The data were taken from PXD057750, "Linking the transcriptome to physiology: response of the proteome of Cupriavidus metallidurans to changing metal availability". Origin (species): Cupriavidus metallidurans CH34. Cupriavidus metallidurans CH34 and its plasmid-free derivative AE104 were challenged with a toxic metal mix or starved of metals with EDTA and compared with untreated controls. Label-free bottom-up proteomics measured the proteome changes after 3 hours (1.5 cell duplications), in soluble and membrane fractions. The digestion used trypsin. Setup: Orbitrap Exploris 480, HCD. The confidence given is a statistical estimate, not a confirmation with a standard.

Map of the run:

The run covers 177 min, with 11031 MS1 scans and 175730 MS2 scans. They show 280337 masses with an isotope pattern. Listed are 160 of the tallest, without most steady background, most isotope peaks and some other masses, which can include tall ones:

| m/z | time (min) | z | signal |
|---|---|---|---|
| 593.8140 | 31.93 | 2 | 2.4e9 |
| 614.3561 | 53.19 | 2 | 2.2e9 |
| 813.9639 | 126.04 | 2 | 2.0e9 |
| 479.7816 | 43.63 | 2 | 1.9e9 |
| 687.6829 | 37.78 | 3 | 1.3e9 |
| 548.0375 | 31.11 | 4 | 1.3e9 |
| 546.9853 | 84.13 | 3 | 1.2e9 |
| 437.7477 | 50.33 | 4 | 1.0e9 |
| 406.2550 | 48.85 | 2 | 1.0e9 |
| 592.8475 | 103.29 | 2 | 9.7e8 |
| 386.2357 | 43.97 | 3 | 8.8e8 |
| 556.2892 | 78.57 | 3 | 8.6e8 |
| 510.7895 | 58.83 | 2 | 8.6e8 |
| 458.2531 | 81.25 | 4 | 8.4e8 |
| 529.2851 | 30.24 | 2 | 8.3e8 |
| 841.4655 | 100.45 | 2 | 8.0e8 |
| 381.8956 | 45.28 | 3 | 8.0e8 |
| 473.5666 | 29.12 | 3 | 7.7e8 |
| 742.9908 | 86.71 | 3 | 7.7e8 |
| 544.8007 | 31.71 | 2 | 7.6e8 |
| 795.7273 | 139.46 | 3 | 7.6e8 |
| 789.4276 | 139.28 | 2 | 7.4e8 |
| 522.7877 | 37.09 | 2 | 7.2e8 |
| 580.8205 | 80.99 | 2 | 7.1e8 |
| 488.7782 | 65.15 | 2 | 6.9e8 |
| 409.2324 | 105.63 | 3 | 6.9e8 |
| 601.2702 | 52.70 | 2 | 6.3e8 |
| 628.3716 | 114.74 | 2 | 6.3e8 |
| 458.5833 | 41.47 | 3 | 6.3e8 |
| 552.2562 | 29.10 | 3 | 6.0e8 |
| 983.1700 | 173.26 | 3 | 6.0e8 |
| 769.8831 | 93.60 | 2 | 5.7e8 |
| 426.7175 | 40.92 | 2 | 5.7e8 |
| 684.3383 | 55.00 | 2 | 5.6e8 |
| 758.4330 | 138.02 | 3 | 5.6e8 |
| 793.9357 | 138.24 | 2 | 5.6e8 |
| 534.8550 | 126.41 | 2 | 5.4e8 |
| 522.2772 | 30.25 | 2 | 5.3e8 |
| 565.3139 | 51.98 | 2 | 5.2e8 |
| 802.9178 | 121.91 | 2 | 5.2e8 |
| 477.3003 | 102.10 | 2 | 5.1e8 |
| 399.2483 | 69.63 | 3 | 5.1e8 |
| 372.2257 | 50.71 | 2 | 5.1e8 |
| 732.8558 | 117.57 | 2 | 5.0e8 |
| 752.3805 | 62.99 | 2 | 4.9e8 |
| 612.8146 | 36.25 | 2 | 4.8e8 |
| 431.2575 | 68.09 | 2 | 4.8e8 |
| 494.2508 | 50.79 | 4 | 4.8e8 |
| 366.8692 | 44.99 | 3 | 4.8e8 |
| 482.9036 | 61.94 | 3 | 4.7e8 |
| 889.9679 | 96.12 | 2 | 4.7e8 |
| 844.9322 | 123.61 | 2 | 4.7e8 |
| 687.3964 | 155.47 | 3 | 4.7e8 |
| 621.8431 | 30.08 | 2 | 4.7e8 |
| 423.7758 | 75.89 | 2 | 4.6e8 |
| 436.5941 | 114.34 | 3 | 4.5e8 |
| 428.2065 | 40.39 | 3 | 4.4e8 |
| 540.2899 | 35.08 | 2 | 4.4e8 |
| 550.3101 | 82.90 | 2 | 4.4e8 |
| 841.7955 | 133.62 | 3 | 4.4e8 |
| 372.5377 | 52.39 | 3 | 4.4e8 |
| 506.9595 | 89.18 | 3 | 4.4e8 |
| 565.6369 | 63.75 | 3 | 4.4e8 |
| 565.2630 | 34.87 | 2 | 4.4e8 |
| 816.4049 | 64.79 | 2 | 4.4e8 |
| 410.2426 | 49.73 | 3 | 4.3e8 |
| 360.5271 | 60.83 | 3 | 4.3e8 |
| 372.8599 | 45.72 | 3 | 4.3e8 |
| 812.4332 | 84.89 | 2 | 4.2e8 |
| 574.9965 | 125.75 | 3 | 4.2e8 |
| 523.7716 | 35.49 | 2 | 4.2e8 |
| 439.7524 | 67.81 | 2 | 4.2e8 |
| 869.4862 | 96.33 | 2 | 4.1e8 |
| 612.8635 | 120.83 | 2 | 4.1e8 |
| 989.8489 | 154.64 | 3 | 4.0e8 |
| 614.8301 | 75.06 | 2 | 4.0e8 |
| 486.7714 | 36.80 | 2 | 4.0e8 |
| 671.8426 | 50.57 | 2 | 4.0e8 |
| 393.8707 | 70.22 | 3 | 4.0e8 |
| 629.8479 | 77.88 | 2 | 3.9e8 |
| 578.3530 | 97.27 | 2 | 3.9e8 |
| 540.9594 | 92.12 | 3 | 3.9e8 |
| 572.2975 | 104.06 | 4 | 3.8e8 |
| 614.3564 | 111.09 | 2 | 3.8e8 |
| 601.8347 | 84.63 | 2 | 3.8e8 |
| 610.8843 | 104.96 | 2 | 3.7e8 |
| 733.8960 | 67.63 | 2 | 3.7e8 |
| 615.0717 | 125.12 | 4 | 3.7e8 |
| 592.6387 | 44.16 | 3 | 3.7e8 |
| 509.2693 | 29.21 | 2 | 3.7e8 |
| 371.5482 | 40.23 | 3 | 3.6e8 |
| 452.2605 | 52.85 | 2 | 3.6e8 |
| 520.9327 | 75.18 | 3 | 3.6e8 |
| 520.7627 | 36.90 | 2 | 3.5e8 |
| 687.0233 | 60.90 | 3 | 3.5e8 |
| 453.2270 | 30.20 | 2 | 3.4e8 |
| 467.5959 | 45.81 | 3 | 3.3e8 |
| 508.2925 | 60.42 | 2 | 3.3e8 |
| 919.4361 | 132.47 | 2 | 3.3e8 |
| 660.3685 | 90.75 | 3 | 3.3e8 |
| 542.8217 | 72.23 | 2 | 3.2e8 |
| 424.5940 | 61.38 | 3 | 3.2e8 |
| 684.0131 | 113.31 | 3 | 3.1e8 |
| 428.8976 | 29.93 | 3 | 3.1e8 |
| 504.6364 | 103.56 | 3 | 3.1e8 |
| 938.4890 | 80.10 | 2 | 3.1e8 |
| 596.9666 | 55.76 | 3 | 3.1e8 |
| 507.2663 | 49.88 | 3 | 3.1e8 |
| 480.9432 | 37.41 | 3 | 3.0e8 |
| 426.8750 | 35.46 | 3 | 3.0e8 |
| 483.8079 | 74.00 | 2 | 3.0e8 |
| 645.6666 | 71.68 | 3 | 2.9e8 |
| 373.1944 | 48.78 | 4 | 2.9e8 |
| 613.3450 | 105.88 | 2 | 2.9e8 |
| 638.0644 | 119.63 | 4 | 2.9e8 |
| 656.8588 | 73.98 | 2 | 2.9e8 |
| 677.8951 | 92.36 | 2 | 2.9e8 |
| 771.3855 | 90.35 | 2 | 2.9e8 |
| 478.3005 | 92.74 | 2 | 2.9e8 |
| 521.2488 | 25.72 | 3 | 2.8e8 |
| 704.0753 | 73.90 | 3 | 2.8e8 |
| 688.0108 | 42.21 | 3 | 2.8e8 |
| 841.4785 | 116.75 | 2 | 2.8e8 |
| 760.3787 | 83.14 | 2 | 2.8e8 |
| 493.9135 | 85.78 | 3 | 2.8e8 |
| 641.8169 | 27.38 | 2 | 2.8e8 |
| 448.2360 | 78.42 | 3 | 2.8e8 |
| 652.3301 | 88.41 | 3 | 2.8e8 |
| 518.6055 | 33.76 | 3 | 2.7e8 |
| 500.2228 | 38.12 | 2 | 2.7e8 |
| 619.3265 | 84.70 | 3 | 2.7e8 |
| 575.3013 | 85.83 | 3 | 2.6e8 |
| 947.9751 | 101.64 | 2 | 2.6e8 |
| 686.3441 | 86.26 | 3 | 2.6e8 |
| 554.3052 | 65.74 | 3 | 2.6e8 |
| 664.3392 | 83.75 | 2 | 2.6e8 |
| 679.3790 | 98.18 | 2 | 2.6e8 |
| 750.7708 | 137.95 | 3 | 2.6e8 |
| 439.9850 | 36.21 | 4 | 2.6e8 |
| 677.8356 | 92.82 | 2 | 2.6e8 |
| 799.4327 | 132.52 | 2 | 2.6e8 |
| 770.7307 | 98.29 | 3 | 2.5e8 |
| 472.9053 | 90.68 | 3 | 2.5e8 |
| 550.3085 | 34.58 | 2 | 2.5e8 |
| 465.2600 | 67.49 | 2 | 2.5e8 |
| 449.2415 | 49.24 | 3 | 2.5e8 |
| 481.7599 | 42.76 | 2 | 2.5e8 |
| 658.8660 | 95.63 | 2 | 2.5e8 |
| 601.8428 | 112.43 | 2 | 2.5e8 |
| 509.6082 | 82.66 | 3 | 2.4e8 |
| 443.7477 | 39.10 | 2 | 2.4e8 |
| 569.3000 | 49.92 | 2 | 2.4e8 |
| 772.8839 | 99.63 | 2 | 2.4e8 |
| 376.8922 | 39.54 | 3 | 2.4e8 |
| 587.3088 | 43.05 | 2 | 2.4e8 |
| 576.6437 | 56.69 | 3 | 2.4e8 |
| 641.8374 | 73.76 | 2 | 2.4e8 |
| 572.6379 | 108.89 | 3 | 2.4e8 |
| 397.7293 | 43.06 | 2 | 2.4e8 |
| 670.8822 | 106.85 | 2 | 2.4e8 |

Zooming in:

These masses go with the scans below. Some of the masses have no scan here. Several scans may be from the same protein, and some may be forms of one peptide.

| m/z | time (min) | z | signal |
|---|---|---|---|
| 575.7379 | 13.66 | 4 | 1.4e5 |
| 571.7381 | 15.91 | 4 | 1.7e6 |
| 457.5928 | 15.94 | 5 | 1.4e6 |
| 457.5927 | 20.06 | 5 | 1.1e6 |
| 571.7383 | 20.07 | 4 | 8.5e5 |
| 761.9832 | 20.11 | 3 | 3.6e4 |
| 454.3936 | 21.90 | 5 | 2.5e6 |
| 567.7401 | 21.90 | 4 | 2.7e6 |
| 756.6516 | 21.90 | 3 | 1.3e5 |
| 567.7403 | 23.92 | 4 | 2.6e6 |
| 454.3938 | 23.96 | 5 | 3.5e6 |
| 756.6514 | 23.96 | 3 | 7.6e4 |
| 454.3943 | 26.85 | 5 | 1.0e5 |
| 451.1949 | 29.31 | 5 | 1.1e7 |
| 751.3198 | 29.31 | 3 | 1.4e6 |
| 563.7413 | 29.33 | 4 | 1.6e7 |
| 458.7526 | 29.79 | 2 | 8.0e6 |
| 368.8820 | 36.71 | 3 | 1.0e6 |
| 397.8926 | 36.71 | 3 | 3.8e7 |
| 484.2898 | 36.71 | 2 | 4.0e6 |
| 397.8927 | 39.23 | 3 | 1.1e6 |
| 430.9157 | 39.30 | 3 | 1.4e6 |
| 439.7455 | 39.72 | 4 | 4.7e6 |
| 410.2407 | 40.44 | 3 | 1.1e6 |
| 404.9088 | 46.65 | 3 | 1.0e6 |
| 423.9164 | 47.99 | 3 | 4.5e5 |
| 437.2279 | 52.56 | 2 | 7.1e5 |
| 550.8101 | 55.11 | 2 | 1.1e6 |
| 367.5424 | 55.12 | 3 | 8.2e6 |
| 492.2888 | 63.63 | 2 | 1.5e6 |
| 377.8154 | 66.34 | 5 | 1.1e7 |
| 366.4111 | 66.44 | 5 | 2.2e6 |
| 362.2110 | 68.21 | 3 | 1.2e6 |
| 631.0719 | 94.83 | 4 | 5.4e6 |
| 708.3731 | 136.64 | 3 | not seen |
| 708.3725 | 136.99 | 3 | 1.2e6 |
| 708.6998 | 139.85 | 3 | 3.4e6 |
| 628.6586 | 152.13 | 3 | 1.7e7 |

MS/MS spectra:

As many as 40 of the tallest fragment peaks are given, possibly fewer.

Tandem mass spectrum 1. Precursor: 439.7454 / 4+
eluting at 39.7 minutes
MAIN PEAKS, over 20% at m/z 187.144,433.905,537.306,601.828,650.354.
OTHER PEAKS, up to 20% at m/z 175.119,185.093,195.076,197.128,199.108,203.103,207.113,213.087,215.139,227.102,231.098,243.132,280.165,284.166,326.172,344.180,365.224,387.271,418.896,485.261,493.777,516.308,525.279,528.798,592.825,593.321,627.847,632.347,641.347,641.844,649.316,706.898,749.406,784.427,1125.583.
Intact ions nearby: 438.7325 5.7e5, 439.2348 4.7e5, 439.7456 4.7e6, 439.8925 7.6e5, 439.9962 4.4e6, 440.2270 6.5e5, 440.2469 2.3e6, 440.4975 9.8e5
What each peak is:
650.35: y10++
433.91: y10+++
537.31: y8++
601.83: y9++
215.14: a2
175.12: y1
706.90: y11++
641.84: y10-NH3++
213.09: internal ET-H2O
243.13: b2
199.11: internal PE-CO
231.10: internal ET
203.10: internal ET-CO
227.10: internal PE
641.35: y10-H2O++
326.17: b3-H2O
387.27: y3
528.80: y8-NH3++
344.18: b3
592.83: y9-H2O++
516.31: y4
784.43: y6-NH3
Candidates, best first:
- IETLPESK[Carbamidomethyl]REEVIR (confidence 70%)

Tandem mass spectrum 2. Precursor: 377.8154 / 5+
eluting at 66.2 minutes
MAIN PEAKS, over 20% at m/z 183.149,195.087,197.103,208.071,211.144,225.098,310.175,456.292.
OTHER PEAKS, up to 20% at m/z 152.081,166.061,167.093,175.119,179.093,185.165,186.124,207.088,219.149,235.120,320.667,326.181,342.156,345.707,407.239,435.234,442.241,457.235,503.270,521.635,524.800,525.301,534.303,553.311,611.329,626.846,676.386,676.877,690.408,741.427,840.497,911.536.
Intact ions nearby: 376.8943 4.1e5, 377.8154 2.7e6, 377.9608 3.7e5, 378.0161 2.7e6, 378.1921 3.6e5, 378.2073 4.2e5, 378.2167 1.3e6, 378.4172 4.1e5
What each peak is:
310.18: y2
626.85: y10++
553.31: y9++
525.30: y8++ isotope
676.39: y11++
911.54: y7
524.80: y8++
741.43: y5
840.50: y6
534.30: b5
Candidates, best first:
- VSHPIVFGHAVK[Carbamidomethyl]VFYK (confidence 70%)

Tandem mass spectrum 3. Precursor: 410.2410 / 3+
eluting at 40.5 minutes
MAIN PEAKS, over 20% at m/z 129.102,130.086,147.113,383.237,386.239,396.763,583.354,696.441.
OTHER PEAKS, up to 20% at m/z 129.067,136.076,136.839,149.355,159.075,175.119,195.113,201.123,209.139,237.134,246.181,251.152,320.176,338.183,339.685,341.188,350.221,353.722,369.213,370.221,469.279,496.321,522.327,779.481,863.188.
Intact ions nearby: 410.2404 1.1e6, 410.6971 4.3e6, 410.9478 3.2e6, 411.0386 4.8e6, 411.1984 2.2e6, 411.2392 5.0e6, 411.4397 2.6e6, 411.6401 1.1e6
What each peak is:
129.10: y1-H2O
386.24: b4
583.35: y5
147.11: y1
383.24: y3
696.44: y6
130.09: y1-NH3
338.18: internal SLH
469.28: b5-CH4SO
246.18: y2
369.21: b4-NH3
779.48: y7-CH4SO
496.32: y4
Candidates, best first:
- KTGVM[Oxidation]LSLHVK (confidence 99%)

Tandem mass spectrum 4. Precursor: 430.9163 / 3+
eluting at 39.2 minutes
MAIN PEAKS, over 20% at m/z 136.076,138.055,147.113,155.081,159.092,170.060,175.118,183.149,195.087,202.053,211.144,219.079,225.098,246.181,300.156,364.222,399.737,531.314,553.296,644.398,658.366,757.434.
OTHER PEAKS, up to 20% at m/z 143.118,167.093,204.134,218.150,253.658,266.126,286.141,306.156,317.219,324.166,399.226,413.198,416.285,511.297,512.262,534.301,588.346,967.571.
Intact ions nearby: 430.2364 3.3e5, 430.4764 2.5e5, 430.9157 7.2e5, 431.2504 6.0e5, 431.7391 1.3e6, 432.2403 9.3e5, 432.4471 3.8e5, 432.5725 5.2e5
What each peak is:
147.11: y1
246.18: y2
757.43: y7
658.37: y6
266.13: internal GHA
306.16: b3-H2O
324.17: b3
967.57: y9
511.30: y5
534.30: b5
317.22: y3
Candidates, best first:
- VSHPIVFGHAVK (confidence 99%)

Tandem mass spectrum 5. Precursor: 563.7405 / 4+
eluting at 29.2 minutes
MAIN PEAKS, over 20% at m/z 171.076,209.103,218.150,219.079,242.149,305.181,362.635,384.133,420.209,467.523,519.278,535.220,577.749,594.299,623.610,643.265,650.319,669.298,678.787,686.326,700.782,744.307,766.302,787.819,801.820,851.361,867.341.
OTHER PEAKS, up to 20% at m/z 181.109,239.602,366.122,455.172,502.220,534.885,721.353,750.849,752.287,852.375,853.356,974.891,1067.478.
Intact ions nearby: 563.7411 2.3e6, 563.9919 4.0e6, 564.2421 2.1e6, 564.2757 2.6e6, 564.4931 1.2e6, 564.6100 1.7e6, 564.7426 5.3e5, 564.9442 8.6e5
What each peak is:
305.18: y3
801.82: b13++
219.08: a2
420.21: y4
519.28: y5
686.33: y12++
218.15: y2
384.13: b3
766.30: b12++
867.34: b14++
669.30: y17+++
700.78: b11++
209.10: internal HA
650.32: y6
467.52: b11+++
535.22: b13+++ isotope
623.61: y16+++
721.35: y7
455.17: b4
502.22: y17++++
750.85: y13++
366.12: b3-H2O
181.11: internal HA-CO
534.89: b13+++
Candidates, best first:
- DMHAC[Carbamidomethyl]HEHRPEMAMVDSAK (confidence 99%)

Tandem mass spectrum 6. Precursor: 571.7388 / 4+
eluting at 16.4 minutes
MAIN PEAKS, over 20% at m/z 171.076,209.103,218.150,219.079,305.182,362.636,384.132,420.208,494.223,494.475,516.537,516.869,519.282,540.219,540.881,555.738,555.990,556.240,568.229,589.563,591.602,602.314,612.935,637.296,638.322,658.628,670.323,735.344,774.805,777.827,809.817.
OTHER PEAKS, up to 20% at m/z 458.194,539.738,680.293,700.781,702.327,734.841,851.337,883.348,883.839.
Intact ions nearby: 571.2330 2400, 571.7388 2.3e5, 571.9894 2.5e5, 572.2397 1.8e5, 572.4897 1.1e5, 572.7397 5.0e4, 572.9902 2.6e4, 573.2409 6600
Compared with scan 5, the neutral mass is about 31.99 Da heavier. Recurring here: that scan's b3, b11++, y2, y3, y4 and y5. Shifted by that mass, divided by the ion's charge: that scan's b14++ to 883.35, y12++ to 702.33.
What each peak is:
219.08: a2
305.18: y3
384.13: b3
540.22: b13+++
218.15: y2
809.82: b13++
516.87: b12+++ isotope
519.28: y5
670.32: y12-CH4SO++
420.21: y4
556.24: y10++ isotope
555.74: y10++
516.54: b12+++
602.31: y6-CH4SO
702.33: y12++
883.35: b14++
700.78: b11++
Candidates, best first:
- DMHAC[Carbamidomethyl]HEHRPEM[Oxidation]AM[Oxidation]VDSAK (confidence 99%)

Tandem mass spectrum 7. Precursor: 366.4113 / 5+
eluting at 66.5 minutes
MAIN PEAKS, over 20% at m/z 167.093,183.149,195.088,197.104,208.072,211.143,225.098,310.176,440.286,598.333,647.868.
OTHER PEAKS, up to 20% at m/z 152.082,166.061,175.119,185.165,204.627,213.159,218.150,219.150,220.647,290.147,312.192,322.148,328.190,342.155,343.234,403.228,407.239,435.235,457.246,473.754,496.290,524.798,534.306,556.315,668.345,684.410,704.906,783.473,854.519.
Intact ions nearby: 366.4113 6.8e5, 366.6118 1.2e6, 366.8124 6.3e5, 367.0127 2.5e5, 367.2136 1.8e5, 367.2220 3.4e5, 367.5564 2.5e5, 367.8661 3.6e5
Against scan 4, this peptide measures about 537.29 Da heavier. Shared peaks include that scan's b5. Shifted by that mass: that scan's y1 to 684.41 (y5 here), y2 to 783.47 (y6 here), y3 to 854.52 (y7 here).
What each peak is:
598.33: y10++
310.18: y2
647.87: y11++
457.25: y3
435.24: internal SHPI
854.52: y7
496.29: y8++
524.80: y9++
556.32: y4
534.31: b5
342.16: internal FGH
684.41: y5
783.47: y6
Candidates, best first:
- VSHPIVFGHAVKVFYK (confidence 99%)

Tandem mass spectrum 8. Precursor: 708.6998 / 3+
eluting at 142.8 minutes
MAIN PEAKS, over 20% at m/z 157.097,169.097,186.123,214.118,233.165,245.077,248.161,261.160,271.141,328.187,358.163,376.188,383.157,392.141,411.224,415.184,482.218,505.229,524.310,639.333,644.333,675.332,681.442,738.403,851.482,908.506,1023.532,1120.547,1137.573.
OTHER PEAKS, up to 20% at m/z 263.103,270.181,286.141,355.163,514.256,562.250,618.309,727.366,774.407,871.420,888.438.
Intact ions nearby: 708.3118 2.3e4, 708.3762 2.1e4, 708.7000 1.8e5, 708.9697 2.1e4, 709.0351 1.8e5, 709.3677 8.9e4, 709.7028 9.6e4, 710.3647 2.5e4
What each peak is:
738.40: y6
233.17: a2
639.33: y5
1023.53: y9
908.51: y8
186.12: internal VN-CO
524.31: y4
411.22: y3
248.16: y2
1137.57: y10
214.12: internal VN
245.08: internal DE
505.23: b4
376.19: b3
271.14: internal GVN
358.16: internal DEL
851.48: y7
261.16: b2
415.18: internal DELG
1120.55: y10-NH3
392.14: internal FDE
675.33: b6
328.19: internal LVD
157.10: internal GV
263.10: internal FD
286.14: internal N[Deamidated]GL
774.41: b7
871.42: b8-NH3
270.18: internal LGV
888.44: b8
618.31: b5
Candidates, best first:
- LFDELGVNVNN[Deamidated]GLVDLYTK (confidence 99%)

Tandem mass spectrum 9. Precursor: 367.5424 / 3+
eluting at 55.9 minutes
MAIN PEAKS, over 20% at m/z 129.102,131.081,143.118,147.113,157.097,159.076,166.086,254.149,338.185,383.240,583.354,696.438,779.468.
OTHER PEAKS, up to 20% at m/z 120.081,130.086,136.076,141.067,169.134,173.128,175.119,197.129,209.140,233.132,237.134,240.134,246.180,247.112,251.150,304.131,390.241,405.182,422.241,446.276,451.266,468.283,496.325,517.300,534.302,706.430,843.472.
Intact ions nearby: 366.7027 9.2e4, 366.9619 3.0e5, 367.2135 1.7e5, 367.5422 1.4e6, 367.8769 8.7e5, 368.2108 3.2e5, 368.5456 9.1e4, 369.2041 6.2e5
Compared with scan 3, this peptide measures about 128.10 Da lighter. The peaks in common include scan 3's y1, y2, y3, y4, y5 and y6.
What each peak is:
129.10: y1-H2O
583.35: y5
147.11: y1
696.44: y6
159.08: b2
131.08: a2
383.24: y3
338.19: internal SLH
246.18: y2
130.09: y1-NH3
390.24: y7-CH4SO++
496.33: y4
843.47: y7
451.27: internal LSLH
304.13: internal GVM[Oxidation]
422.24: y7++
240.13: b3-H2O
405.18: b4
141.07: b2-H2O
Candidates, best first:
- TGVM[Oxidation]LSLHVK (confidence 99%)

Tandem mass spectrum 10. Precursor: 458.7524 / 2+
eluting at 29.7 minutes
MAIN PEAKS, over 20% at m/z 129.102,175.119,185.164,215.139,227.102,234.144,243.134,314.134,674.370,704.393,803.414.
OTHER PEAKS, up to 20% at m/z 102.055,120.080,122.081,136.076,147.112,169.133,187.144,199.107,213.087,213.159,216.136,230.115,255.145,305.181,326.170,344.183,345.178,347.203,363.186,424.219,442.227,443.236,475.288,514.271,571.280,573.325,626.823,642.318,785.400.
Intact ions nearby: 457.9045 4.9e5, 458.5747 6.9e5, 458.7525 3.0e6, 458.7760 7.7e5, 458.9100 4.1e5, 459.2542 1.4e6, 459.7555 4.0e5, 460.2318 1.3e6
What each peak is:
215.14: a2
234.14: y2
243.13: b2
129.10: y1-H2O
674.37: y6
803.41: y7
227.10: internal PE
314.13: internal PES
785.40: y7-H2O
102.06: E immonium
216.14: y2-H2O
442.23: y4-H2O
147.11: y1
573.33: y5
326.17: b3-H2O
199.11: internal PE-CO
344.18: b3
345.18: y3-H2O
363.19: y3
Candidates, best first:
- IETLPESK (confidence 99%)

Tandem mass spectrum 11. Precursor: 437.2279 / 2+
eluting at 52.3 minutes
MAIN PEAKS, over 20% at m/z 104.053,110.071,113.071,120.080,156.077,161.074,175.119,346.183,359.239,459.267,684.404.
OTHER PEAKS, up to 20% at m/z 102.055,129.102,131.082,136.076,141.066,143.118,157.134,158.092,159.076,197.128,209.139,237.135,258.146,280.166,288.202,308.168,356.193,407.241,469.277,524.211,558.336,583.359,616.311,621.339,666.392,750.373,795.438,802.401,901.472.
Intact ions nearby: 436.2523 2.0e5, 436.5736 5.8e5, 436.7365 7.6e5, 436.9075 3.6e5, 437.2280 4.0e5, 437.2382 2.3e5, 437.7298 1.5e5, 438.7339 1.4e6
Relative to scan 9, this peptide measures about 227.16 Da lighter. Shared peaks include scan 9's b2. Moved by the same mass: that scan's y3 to 156.08 (y1 here), y5 to 356.19 (y3 here), y6 to 469.28 (y4 here), y7 to 616.31 (y5 here).
What each peak is:
110.07: H immonium
104.05: M immonium
156.08: y1
159.08: b2
616.31: y5
356.19: y3
131.08: a2
141.07: b2-H2O
469.28: y4
258.15: b3
Candidates, best first:
- TGVM[Oxidation]LSLH (confidence 85%)

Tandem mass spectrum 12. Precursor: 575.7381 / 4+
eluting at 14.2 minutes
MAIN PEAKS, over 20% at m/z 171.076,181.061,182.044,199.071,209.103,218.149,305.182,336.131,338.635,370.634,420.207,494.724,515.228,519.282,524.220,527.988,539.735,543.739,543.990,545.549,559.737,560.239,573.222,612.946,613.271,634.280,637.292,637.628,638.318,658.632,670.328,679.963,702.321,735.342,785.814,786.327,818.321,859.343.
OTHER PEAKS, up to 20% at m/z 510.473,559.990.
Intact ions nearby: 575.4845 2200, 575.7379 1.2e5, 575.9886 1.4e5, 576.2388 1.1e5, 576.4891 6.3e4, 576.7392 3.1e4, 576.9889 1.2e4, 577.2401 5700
What each peak is:
305.18: y3
199.07: b2-CH4SO
519.28: y5
560.24: precursor-CH4SO++++ 2nd isotope
218.15: y2
559.74: precursor-CH4SO++++
735.34: y7-H2O
420.21: y4
336.13: b3-CH4SO
634.28: y16+++
702.32: y12++
679.96: y17+++
559.99: precursor-CH4SO++++ isotope
Candidates, best first:
- DM[Oxidation]HAC[Carbamidomethyl]HEHRPEMAM[Dioxidation]VDSAK (confidence 15%)
- DM[Oxidation]HAC[Carbamidomethyl]HEHRPEM[Dioxidation]AMVDSAK (confidence 10%)
- DMHAC[Carbamidomethyl]HEHRPEM[Dioxidation]AM[Oxidation]VDSAK (confidence 10%)
The site of the modification is ambiguous.

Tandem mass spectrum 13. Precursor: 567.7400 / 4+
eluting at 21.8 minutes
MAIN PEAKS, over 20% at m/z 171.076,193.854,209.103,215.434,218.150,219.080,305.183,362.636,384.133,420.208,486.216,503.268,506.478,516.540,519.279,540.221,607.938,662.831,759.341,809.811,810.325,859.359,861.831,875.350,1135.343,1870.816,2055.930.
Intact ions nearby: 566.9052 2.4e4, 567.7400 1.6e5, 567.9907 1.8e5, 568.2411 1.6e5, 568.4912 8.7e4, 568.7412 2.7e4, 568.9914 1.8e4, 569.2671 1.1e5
Compared with scan 6, the neutral mass is about 16.00 Da lighter. Recurring here: scan 6's b3, b12+++, b13++, b13+++, y2, y3, y4 and y5. Shifted by that mass, divided by the ion's charge: that scan's b14++ to 875.35.
What each peak is:
219.08: a2
305.18: y3
384.13: b3
516.54: b12+++
519.28: y5
809.81: b13++
875.35: b14++
218.15: y2
209.10: internal HA
420.21: y4
540.22: b13+++
Candidates, best first:
- DMHAC[Carbamidomethyl]HEHRPEM[Oxidation]AMVDSAK (confidence 70%)
- DMHAC[Carbamidomethyl]HEHRPEMAM[Oxidation]VDSAK (confidence 15%)
The site of the modification is ambiguous.

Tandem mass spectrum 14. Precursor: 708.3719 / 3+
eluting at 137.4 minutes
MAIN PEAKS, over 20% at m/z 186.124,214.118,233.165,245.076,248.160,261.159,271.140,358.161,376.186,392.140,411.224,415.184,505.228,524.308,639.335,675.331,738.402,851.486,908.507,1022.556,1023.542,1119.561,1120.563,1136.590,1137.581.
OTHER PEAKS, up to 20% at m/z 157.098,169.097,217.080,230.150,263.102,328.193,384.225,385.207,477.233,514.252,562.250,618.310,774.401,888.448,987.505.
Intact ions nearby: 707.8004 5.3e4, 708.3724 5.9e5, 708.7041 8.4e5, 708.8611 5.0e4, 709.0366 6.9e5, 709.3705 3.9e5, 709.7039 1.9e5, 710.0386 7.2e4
Against scan 8, this peptide measures about 0.98 Da lighter. Recurring here: that scan's b8, y2, y3, y4, y5, y6, y7 and y8. Moved by the same mass: scan 8's y9 to 1022.56, y10 to 1136.59.
What each peak is:
233.17: a2
738.40: y6
639.34: y5
248.16: y2
411.22: y3
908.51: y8
524.31: y4
186.12: internal VN-CO
245.08: internal DE
214.12: internal VN
376.19: b3
505.23: b4
261.16: b2
358.16: internal DEL
271.14: internal GVN
415.18: internal DELG
1120.56: y10-NH3 isotope
1136.59: y10
1022.56: y9
851.49: y7
675.33: b6
1119.56: y10-NH3
263.10: internal FD
774.40: b7
157.10: internal GV
888.45: b8
217.08: internal DE-CO
477.23: a4
987.51: b9
385.21: internal GLVD
230.15: y2-H2O
618.31: b5
384.23: internal LGVN
Candidates, best first:
- LFDELGVNVNNGLVDLYTK (confidence 99%)

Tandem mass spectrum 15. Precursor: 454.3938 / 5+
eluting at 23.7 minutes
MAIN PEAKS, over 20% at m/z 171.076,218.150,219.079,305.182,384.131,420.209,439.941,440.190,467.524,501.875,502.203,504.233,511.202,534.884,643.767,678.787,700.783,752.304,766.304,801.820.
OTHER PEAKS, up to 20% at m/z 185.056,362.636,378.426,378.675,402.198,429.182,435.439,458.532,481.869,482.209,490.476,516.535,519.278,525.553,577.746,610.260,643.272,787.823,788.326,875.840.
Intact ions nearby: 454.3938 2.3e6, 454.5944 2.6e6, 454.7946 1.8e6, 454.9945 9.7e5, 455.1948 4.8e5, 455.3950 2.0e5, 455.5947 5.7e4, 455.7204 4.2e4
Relative to scan 6, this peptide measures about 15.99 Da lighter. Shared peaks include that scan's b3, b11++, y2, y3, y4 and y5. Moved by the same mass, divided by the ion's charge: that scan's b12+++ to 511.20, b13++ to 801.82, b13+++ to 534.88.
What each peak is:
305.18: y3
534.88: b13+++
467.52: b11+++
766.30: b12++
420.21: y4
801.82: b13++
511.20: b12+++
700.78: b11++
218.15: y2
219.08: a2
384.13: b3
519.28: y5
429.18: internal PEMA
402.20: y4-H2O
Candidates, best first:
- DMHAC[Carbamidomethyl]HEHRPEMAM[Oxidation]VDSAK (confidence 90%)

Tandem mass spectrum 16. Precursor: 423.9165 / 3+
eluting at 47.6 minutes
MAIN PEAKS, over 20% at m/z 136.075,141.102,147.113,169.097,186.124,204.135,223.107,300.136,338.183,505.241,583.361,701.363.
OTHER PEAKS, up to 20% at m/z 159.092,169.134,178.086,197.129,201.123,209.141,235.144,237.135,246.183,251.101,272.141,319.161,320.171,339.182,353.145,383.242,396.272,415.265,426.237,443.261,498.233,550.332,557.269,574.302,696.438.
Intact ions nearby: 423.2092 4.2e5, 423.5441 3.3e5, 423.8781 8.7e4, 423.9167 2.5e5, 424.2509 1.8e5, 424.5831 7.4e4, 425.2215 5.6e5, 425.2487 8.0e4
Against scan 3, this peptide measures about 41.03 Da heavier. Shared peaks include that scan's y1, y2, y3, y5 and y6.
What each peak is:
583.36: y5
147.11: y1
443.26: b4
426.24: b4-NH3
415.27: a4
696.44: y6
383.24: y3
246.18: y2
574.30: b5
557.27: b5-NH3
Candidates, best first:
- K[Carbamidomethyl]TGVMLSLHVK (confidence 80%)
- [Carbamidomethyl]-KTGVMLSLHVK (confidence 5%)
The site of the modification is ambiguous.

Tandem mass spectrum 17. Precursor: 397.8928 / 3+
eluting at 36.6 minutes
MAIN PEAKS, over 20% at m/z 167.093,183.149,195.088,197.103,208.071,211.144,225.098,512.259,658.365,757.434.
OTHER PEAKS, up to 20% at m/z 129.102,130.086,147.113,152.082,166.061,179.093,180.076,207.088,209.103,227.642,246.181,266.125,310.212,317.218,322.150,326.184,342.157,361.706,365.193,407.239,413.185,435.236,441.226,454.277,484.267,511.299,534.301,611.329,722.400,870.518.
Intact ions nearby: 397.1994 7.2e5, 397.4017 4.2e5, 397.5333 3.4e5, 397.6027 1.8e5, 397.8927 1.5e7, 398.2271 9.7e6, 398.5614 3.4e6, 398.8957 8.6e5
Compared with scan 4, this peptide measures about 99.07 Da lighter. The peaks in common include that scan's y1, y2, y3, y5, y6 and y7. Shifted by that mass: scan 4's b3 to 225.10 (b2 here), b5 to 435.24 (b4 here).
What each peak is:
225.10: b2
183.15: internal PI-CO
211.14: internal PI
197.10: a2
757.43: y7
167.09: internal GH-CO
658.37: y6
195.09: internal GH
511.30: y5
266.13: internal GHA
147.11: y1
130.09: y1-NH3
435.24: b4
870.52: y8
207.09: b2-H2O
129.10: y1-H2O
317.22: y3
342.16: internal FGH
209.10: internal HA
454.28: y4
365.19: internal GHAV
441.23: internal VFGH
310.21: internal PIV
227.64: y4++
534.30: b5
407.24: a4
322.15: b3
246.18: y2
Candidates, best first:
- SHPIVFGHAVK (confidence 99%)

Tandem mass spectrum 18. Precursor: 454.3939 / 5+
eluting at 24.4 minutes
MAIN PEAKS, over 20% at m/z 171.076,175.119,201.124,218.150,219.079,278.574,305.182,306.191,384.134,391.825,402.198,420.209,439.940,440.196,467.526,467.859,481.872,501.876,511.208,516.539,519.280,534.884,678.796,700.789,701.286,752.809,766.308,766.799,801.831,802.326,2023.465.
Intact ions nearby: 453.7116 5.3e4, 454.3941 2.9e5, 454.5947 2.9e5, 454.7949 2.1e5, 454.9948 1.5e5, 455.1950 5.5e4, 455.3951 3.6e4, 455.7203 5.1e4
Same precursor as scan 15. The peaks in common include that scan's b12++, b12+++, b13++, b13+++, y2, y3, y4 and y5.
What each peak is:
467.53: b11+++
467.86: b11+++ isotope
305.18: y3
420.21: y4
766.31: b12++
802.33: b13++ isotope
534.88: b13+++
511.21: b12+++
801.83: b13++
218.15: y2
700.79: b11++
519.28: y5
384.13: b3
402.20: y4-H2O
219.08: a2
201.12: y2-NH3
Candidates, best first:
- DMHAC[Carbamidomethyl]HEHRPEMAM[Oxidation]VDSAK (confidence 90%)

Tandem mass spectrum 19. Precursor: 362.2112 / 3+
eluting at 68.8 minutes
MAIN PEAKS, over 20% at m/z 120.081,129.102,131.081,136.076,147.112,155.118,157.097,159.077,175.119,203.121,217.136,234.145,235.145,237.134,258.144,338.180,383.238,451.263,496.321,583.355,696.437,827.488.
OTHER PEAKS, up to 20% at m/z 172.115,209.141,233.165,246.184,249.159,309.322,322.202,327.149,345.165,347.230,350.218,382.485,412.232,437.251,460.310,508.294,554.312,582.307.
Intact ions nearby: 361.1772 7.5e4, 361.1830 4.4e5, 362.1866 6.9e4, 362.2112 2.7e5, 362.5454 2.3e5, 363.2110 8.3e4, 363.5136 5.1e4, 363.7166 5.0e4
Compared with scan 9, this peptide measures about 15.99 Da lighter. Recurring here: that scan's b2, y1, y2, y3, y4, y5 and y6. Shifted by that mass: that scan's y7 to 827.49.
What each peak is:
129.10: y1-H2O
696.44: y6
583.36: y5
338.18: internal SLH
159.08: b2
147.11: y1
383.24: y3
131.08: a2
258.14: b3
827.49: y7
496.32: y4
451.26: internal LSLH
246.18: y2
437.25: internal SLHV
350.22: internal LHV
Candidates, best first:
- TGVMLSLHVK (confidence 99%)

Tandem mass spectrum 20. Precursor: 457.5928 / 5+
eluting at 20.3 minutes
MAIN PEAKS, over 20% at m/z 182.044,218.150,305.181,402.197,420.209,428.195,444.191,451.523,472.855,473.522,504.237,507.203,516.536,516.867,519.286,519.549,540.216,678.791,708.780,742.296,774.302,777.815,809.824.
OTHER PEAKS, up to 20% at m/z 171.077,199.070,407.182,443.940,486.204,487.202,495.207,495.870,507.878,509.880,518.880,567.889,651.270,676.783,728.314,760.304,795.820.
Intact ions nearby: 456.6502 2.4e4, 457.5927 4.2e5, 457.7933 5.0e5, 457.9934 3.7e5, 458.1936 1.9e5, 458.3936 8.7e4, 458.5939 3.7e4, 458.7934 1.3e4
Same neutral mass as scan 6, at another charge, but 4 min later. A modification may sit on another residue here, which would move the fragments between the two sites. Shared peaks include that scan's b12+++, b13++, b13+++, y2, y3 and y4.
What each peak is:
305.18: y3
420.21: y4
540.22: b13+++
472.86: b11+++
774.30: b12++
516.87: b12+++ isotope
516.54: b12+++
708.78: b11++
809.82: b13++
218.15: y2
402.20: y4-H2O
199.07: b2-CH4SO
Candidates, best first:
- DM[Oxidation]HAC[Carbamidomethyl]HEHRPEMAM[Oxidation]VDSAK (confidence 85%)

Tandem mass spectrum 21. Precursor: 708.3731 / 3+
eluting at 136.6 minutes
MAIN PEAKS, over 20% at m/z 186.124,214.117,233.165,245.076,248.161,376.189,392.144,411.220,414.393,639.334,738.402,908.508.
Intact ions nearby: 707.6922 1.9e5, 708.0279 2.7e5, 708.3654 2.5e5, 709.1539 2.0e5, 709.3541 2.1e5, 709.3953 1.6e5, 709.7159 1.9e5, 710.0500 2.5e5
The same precursor as scan 14. The peaks in common include that scan's b3, y2, y3, y5, y6 and y8.
What each peak is:
233.17: a2
738.40: y6
248.16: y2
376.19: b3
908.51: y8
186.12: internal VN-CO
639.33: y5
411.22: y3
214.12: internal VN
245.08: internal DE
392.14: internal FDE
Candidates, best first:
- LFDELGVNVNNGLVDLYTK (confidence 90%)

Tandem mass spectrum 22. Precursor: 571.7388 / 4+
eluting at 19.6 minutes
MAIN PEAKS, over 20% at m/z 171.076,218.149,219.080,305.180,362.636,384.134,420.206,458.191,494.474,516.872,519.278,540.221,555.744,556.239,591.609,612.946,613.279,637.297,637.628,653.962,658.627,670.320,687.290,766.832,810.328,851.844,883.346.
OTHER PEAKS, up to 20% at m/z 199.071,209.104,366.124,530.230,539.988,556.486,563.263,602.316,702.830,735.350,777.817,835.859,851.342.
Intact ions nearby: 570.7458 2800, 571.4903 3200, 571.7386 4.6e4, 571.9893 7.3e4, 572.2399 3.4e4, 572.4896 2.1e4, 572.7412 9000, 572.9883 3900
The same precursor as scan 6, but 3 min later. The peaks in common include scan 6's b3, b13+++, b14++, y2, y3, y4, y5 and y10++.
What each peak is:
305.18: y3
219.08: a2
540.22: b13+++
384.13: b3
420.21: y4
519.28: y5
218.15: y2
555.74: y10++
766.83: y13++
883.35: b14++
602.32: y6-CH4SO
366.12: b3-H2O
Candidates, best first:
- DMHAC[Carbamidomethyl]HEHRPEM[Oxidation]AM[Oxidation]VDSAK (confidence 90%)

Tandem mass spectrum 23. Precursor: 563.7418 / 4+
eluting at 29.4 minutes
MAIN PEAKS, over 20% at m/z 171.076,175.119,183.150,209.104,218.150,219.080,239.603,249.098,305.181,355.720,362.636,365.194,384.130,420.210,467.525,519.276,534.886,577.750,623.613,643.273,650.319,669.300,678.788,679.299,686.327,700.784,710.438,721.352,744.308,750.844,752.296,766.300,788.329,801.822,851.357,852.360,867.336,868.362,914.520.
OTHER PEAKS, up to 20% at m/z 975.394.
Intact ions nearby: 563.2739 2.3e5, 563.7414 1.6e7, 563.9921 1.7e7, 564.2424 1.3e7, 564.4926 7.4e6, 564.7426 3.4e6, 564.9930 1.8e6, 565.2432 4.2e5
The same precursor as scan 5 and at about the same time. Recurring here: that scan's y4, y5, y6, y7, y12++, y13++, y16+++ and y17+++.
What each peak is:
305.18: y3
801.82: b13++
219.08: a2
420.21: y4
519.28: y5
669.30: y17+++
218.15: y2
867.34: b14++
766.30: b12++
700.78: b11++
384.13: b3
686.33: y12++
209.10: internal HA
650.32: y6
750.84: y13++
467.53: b11+++
721.35: y7
534.89: b13+++
623.61: y16+++
Candidates, best first:
- DMHAC[Carbamidomethyl]HEHRPEMAMVDSAK (confidence 99%)

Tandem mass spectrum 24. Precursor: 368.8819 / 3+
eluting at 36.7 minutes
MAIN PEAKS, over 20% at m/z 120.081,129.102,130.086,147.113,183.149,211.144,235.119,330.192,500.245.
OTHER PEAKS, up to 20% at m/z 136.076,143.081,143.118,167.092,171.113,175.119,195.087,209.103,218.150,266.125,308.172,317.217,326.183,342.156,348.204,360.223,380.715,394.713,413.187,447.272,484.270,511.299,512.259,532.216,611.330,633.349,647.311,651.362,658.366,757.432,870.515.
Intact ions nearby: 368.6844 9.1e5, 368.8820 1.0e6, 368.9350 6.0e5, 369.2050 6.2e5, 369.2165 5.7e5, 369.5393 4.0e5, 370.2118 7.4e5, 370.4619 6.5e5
Relative to scan 17, this peptide measures about 87.03 Da lighter. The two peak together, so the shorter may have broken off the longer in the ion source. The peaks in common include that scan's y1, y3, y5, y6, y7 and y8. Shifted by that mass: that scan's b3 to 235.12 (b2 here), b4 to 348.20 (b3 here), b5 to 447.27 (b4 here).
What each peak is:
120.08: F immonium
183.15: internal PI-CO
147.11: y1
129.10: y1-H2O
130.09: y1-NH3
211.14: internal PI
330.19: b3-H2O
235.12: b2
757.43: y7
658.37: y6
266.13: internal GHA
348.20: b3
447.27: b4
195.09: internal GH
209.10: internal HA
143.12: internal AV-CO
511.30: y5
651.36: b6
394.71: b7++
326.18: b6++
317.22: y3
342.16: internal FGH
167.09: internal GH-CO
870.52: y8
633.35: b6-H2O
308.17: internal HAV
171.11: internal AV
Candidates, best first:
- HPIVFGHAVK (confidence 99%)

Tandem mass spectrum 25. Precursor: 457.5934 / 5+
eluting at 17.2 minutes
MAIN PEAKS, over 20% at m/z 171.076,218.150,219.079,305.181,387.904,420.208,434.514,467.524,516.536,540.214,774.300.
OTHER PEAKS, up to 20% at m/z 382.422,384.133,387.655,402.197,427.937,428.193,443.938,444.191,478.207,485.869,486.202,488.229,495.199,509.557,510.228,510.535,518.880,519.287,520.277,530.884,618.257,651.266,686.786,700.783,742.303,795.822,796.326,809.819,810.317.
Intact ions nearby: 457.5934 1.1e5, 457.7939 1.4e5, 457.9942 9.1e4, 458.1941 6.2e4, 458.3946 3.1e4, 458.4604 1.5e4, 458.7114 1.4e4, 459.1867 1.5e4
The same precursor as scan 20, but 3 min earlier. A modification may sit on another residue here, which would move the fragments between the two sites. Shared peaks include that scan's b12++, b12+++, b13++, b13+++, y2, y3 and y4.
What each peak is:
516.54: b12+++
305.18: y3
540.21: b13+++
467.52: b11+++
420.21: y4
774.30: b12++
219.08: a2
218.15: y2
810.32: b13++ isotope
384.13: b3
700.78: b11++
809.82: b13++
402.20: y4-H2O
Candidates, best first:
- DMHAC[Carbamidomethyl]HEHRPEM[Oxidation]AM[Oxidation]VDSAK (confidence 90%)

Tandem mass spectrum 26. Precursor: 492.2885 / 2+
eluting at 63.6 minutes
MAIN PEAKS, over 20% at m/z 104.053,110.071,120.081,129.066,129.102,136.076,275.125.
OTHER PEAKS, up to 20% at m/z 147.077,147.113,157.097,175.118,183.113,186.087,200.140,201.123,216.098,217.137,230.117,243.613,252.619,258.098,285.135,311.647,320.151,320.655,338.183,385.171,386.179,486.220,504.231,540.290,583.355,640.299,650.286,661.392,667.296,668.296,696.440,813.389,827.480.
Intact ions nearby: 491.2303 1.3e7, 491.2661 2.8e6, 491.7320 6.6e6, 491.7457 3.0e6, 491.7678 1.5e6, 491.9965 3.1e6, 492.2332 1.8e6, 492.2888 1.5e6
Relative to scan 19, the neutral mass is about 101.05 Da lighter. The peaks in common include scan 19's y1, y5, y6 and y7. Moved by the same mass: scan 19's b3 to 157.10 (b2 here).
What each peak is:
110.07: H immonium
129.10: a2
104.05: M immonium
583.36: y5
696.44: y6
827.48: y7
157.10: b2
147.11: y1
338.18: internal SLH
Candidates, best first:
- GVMLSLHVK (confidence 75%)

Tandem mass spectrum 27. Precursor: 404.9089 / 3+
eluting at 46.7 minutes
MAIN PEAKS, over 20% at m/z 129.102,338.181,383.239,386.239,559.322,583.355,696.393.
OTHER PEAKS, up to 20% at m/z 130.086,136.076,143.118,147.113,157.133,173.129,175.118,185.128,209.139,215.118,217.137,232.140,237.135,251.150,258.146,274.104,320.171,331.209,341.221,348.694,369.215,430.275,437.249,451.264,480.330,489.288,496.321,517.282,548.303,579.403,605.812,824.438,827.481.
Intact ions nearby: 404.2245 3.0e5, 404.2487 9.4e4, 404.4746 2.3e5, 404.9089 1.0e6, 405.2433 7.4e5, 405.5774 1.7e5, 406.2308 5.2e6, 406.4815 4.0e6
Relative to scan 3, this peptide measures about 16.00 Da lighter. The peaks in common include that scan's b4, y1, y3, y4 and y5.
What each peak is:
129.10: y1-H2O
583.36: y5
338.18: internal SLH
386.24: b4
383.24: y3
517.28: b5
147.11: y1
130.09: y1-NH3
258.15: internal TGV
827.48: y7
496.32: y4
320.17: internal SLH-H2O
437.25: internal SLHV
489.29: a5
451.26: internal LSLH
369.22: b4-NH3
Candidates, best first:
- KTGVMLSLHVK (confidence 99%)

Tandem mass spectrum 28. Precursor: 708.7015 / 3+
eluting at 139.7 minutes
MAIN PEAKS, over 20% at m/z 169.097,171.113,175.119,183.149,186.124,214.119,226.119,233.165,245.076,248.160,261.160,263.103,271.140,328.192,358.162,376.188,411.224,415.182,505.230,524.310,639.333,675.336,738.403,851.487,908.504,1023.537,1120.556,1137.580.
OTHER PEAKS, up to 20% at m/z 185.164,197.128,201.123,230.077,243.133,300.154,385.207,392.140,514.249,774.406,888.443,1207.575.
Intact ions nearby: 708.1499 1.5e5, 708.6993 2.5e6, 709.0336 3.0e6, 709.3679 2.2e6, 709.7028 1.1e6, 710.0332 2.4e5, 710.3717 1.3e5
Same precursor as scan 8, but 3 min earlier. Shared peaks include scan 8's y3, y4, y5, y6, y7, y8, y9 and y10.
What each peak is:
738.40: y6
233.17: a2
639.33: y5
908.50: y8
186.12: internal VN-CO
248.16: y2
1137.58: y10
411.22: y3
524.31: y4
1023.54: y9
214.12: internal VN
245.08: internal DE
376.19: b3
505.23: b4
358.16: internal DEL
261.16: b2
675.34: b6
271.14: internal GVN
415.18: internal DELG
1120.56: y10-NH3
171.11: internal LG
851.49: y7
263.10: internal FD
774.41: b7
230.08: internal NN[Deamidated]
300.15: internal ELG
888.44: b8
243.13: internal EL
385.21: internal N[Deamidated]GLV
Candidates, best first:
- LFDELGVNVNN[Deamidated]GLVDLYTK (confidence 99%)

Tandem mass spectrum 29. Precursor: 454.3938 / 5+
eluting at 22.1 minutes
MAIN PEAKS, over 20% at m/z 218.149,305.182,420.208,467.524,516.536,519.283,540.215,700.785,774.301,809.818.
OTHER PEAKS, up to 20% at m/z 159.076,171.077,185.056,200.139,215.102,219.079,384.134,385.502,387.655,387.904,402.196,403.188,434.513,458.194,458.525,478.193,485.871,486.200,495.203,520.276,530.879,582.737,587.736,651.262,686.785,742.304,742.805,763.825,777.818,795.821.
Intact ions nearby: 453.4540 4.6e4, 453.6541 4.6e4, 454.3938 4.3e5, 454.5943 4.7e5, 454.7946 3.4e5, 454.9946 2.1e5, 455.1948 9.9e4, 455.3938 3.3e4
Same precursor as scan 15, but 2 min earlier. A modification may sit on another residue here, which would move the fragments between the two sites. Recurring here: scan 15's b3, b11++, b11+++, y2, y3, y4 and y5.
What each peak is:
516.54: b12+++
420.21: y4
467.52: b11+++
305.18: y3
540.22: b13+++
774.30: b12++
519.28: y5
218.15: y2
809.82: b13++
700.79: b11++
219.08: a2
402.20: y4-H2O
384.13: b3
200.14: y2-H2O
215.10: internal VD
587.74: b9++
159.08: internal SA
Candidates, best first:
- DMHAC[Carbamidomethyl]HEHRPEM[Oxidation]AMVDSAK (confidence 98%)

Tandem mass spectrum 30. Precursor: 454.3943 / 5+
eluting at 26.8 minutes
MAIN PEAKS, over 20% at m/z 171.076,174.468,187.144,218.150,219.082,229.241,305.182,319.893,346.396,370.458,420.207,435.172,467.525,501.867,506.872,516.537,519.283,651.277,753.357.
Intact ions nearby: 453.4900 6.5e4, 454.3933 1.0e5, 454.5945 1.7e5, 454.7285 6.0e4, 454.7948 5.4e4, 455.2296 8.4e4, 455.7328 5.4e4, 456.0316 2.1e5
What each peak is:
420.21: y4
467.53: b11+++
305.18: y3
218.15: y2
519.28: y5
219.08: a2
Candidates, best first:
- DMHAC[Carbamidomethyl]HEHRPEMAM[Oxidation]VDSAK (confidence 40%)
- DMHAC[Carbamidomethyl]HEHRPEM[Oxidation]AMVDSAK (confidence 30%)
- DM[Oxidation]HAC[Carbamidomethyl]HEHRPEMAMVDSAK (confidence 20%)
The site of the modification is ambiguous.

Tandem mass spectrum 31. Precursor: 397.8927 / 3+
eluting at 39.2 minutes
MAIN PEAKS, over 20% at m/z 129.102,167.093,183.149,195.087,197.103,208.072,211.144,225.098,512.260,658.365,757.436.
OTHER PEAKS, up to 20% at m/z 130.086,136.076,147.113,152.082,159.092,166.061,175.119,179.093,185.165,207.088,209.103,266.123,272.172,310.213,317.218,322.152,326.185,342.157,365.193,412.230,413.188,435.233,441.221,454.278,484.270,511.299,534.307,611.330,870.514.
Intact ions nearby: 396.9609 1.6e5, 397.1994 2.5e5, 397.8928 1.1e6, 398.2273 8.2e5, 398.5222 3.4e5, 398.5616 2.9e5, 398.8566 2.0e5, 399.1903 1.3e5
The same precursor as scan 17, but 3 min later. Recurring here: that scan's b5, y1, y3, y4, y5, y6, y7 and y8.
What each peak is:
225.10: b2
183.15: internal PI-CO
211.14: internal PI
197.10: a2
757.44: y7
167.09: internal GH-CO
195.09: internal GH
658.37: y6
129.10: y1-H2O
147.11: y1
130.09: y1-NH3
266.12: internal GHA
342.16: internal FGH
870.51: y8
435.23: b4
511.30: y5
209.10: internal HA
207.09: b2-H2O
317.22: y3
454.28: y4
322.15: b3
310.21: internal PIV
365.19: internal GHAV
534.31: b5
441.22: internal VFGH
Candidates, best first:
- SHPIVFGHAVK (confidence 99%)

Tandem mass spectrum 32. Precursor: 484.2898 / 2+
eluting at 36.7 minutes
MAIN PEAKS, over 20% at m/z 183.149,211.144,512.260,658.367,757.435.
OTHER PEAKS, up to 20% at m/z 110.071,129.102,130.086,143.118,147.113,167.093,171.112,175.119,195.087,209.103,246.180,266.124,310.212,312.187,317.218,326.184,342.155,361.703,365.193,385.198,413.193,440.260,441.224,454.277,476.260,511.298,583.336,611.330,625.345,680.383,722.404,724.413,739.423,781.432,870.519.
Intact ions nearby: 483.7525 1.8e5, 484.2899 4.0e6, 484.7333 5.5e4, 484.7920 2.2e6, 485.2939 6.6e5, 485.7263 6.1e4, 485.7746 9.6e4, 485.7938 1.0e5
Relative to scan 24, this peptide measures about 137.06 Da lighter. The two peak together, so the shorter may have broken off the longer in the ion source. Recurring here: scan 24's y1, y3, y5, y6, y7 and y8. Moved by the same mass, divided by the ion's charge: scan 24's b3 to 211.14 (b2 here), b4 to 310.21 (b3 here), b7++ to 326.18 (b6++ here).
What each peak is:
183.15: a2
757.44: y7
211.14: b2
658.37: y6
110.07: H immonium
870.52: y8
326.18: b6++
413.19: internal FGHA
511.30: y5
147.11: y1
342.16: internal FGH
143.12: internal AV-CO
266.12: internal GHA
441.22: internal VFGH
317.22: y3
454.28: y4
129.10: y1-H2O
130.09: y1-NH3
209.10: internal HA
310.21: b3
365.19: internal GHAV
167.09: internal GH-CO
361.70: b7++
246.18: y2
722.40: b7
195.09: internal GH
171.11: internal AV
Candidates, best first:
- PIVFGHAVK (confidence 99%)

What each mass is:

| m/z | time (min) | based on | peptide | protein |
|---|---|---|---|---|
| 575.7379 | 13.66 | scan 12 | DM[Oxidation]HAC[Carbamidomethyl]HEHRPEMAM[Dioxidation]VDSAK (only a guess) | icdA, if the peptide is right |
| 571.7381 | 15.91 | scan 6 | DMHAC[Carbamidomethyl]HEHRPEM[Oxidation]AM[Oxidation]VDSAK | icdA |
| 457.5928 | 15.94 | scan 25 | DMHAC[Carbamidomethyl]HEHRPEM[Oxidation]AM[Oxidation]VDSAK | icdA |
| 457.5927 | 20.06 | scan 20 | DM[Oxidation]HAC[Carbamidomethyl]HEHRPEMAM[Oxidation]VDSAK | icdA |
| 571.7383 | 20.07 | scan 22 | DMHAC[Carbamidomethyl]HEHRPEM[Oxidation]AM[Oxidation]VDSAK | icdA |
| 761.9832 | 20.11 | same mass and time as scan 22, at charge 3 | DMHAC[Carbamidomethyl]HEHRPEM[Oxidation]AM[Oxidation]VDSAK | icdA |
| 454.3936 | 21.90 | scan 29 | DMHAC[Carbamidomethyl]HEHRPEM[Oxidation]AMVDSAK | icdA |
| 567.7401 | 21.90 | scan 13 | DMHAC[Carbamidomethyl]HEHRPEM[Oxidation]AMVDSAK (site uncertain) | icdA |
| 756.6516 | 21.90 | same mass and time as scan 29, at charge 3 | DMHAC[Carbamidomethyl]HEHRPEM[Oxidation]AMVDSAK | icdA |
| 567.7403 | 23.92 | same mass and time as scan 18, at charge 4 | DMHAC[Carbamidomethyl]HEHRPEMAM[Oxidation]VDSAK | icdA |
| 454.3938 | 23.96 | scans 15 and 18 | DMHAC[Carbamidomethyl]HEHRPEMAM[Oxidation]VDSAK | icdA |
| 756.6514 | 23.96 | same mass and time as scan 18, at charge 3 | DMHAC[Carbamidomethyl]HEHRPEMAM[Oxidation]VDSAK | icdA |
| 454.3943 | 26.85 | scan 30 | DMHAC[Carbamidomethyl]HEHRPEMAM[Oxidation]VDSAK (site uncertain) | icdA |
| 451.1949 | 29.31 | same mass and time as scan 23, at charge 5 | DMHAC[Carbamidomethyl]HEHRPEMAMVDSAK | icdA |
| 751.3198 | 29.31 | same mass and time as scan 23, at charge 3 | DMHAC[Carbamidomethyl]HEHRPEMAMVDSAK | icdA |
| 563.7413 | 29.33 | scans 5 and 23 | DMHAC[Carbamidomethyl]HEHRPEMAMVDSAK | icdA |
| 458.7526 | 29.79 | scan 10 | IETLPESK | icdA |
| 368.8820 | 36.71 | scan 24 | HPIVFGHAVK | icdA |
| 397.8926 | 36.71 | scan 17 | SHPIVFGHAVK | icdA |
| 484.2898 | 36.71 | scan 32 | PIVFGHAVK | icdA |
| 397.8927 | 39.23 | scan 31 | SHPIVFGHAVK | icdA |
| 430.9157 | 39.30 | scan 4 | VSHPIVFGHAVK | icdA |
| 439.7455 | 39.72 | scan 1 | IETLPESK[Carbamidomethyl]REEVIR (uncertain) | icdA, if the peptide is right |
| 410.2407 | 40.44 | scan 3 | KTGVM[Oxidation]LSLHVK | icdA |
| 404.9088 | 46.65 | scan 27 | KTGVMLSLHVK | icdA |
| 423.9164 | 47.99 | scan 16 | K[Carbamidomethyl]TGVMLSLHVK (site uncertain) | icdA |
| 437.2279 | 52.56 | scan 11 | TGVM[Oxidation]LSLH | icdA |
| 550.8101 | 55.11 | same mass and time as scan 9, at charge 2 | TGVM[Oxidation]LSLHVK | icdA |
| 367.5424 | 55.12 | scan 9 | TGVM[Oxidation]LSLHVK | icdA |
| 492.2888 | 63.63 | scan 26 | GVMLSLHVK (uncertain) | icdA, if the peptide is right |
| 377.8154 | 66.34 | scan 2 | VSHPIVFGHAVK[Carbamidomethyl]VFYK (uncertain) | icdA, if the peptide is right |
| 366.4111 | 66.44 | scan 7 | VSHPIVFGHAVKVFYK | icdA |
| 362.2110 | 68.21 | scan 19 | TGVMLSLHVK | icdA |
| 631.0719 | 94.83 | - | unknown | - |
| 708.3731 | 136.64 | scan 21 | LFDELGVNVNNGLVDLYTK | icdA |
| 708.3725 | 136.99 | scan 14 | LFDELGVNVNNGLVDLYTK | icdA |
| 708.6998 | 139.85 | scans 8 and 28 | LFDELGVNVNN[Deamidated]GLVDLYTK | icdA |
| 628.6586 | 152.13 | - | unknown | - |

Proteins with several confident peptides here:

- Scans 3, 4, 5, 6, 7, 8, 9, 10, 11, 13, 14, 15, 16, 17, 18, 19, 20, 21, 22, 23, 24, 25, 27, 28, 29, 30, 31 and 32: 11 peptides of Isocitrate dehydrogenase [NADP] (icdA, Q1LGX5). These scans cover residues 247-257, 263-278, 287-313 and 320-338 of its 747 residues. Scans 1, 2, 12 and 26 may belong here too.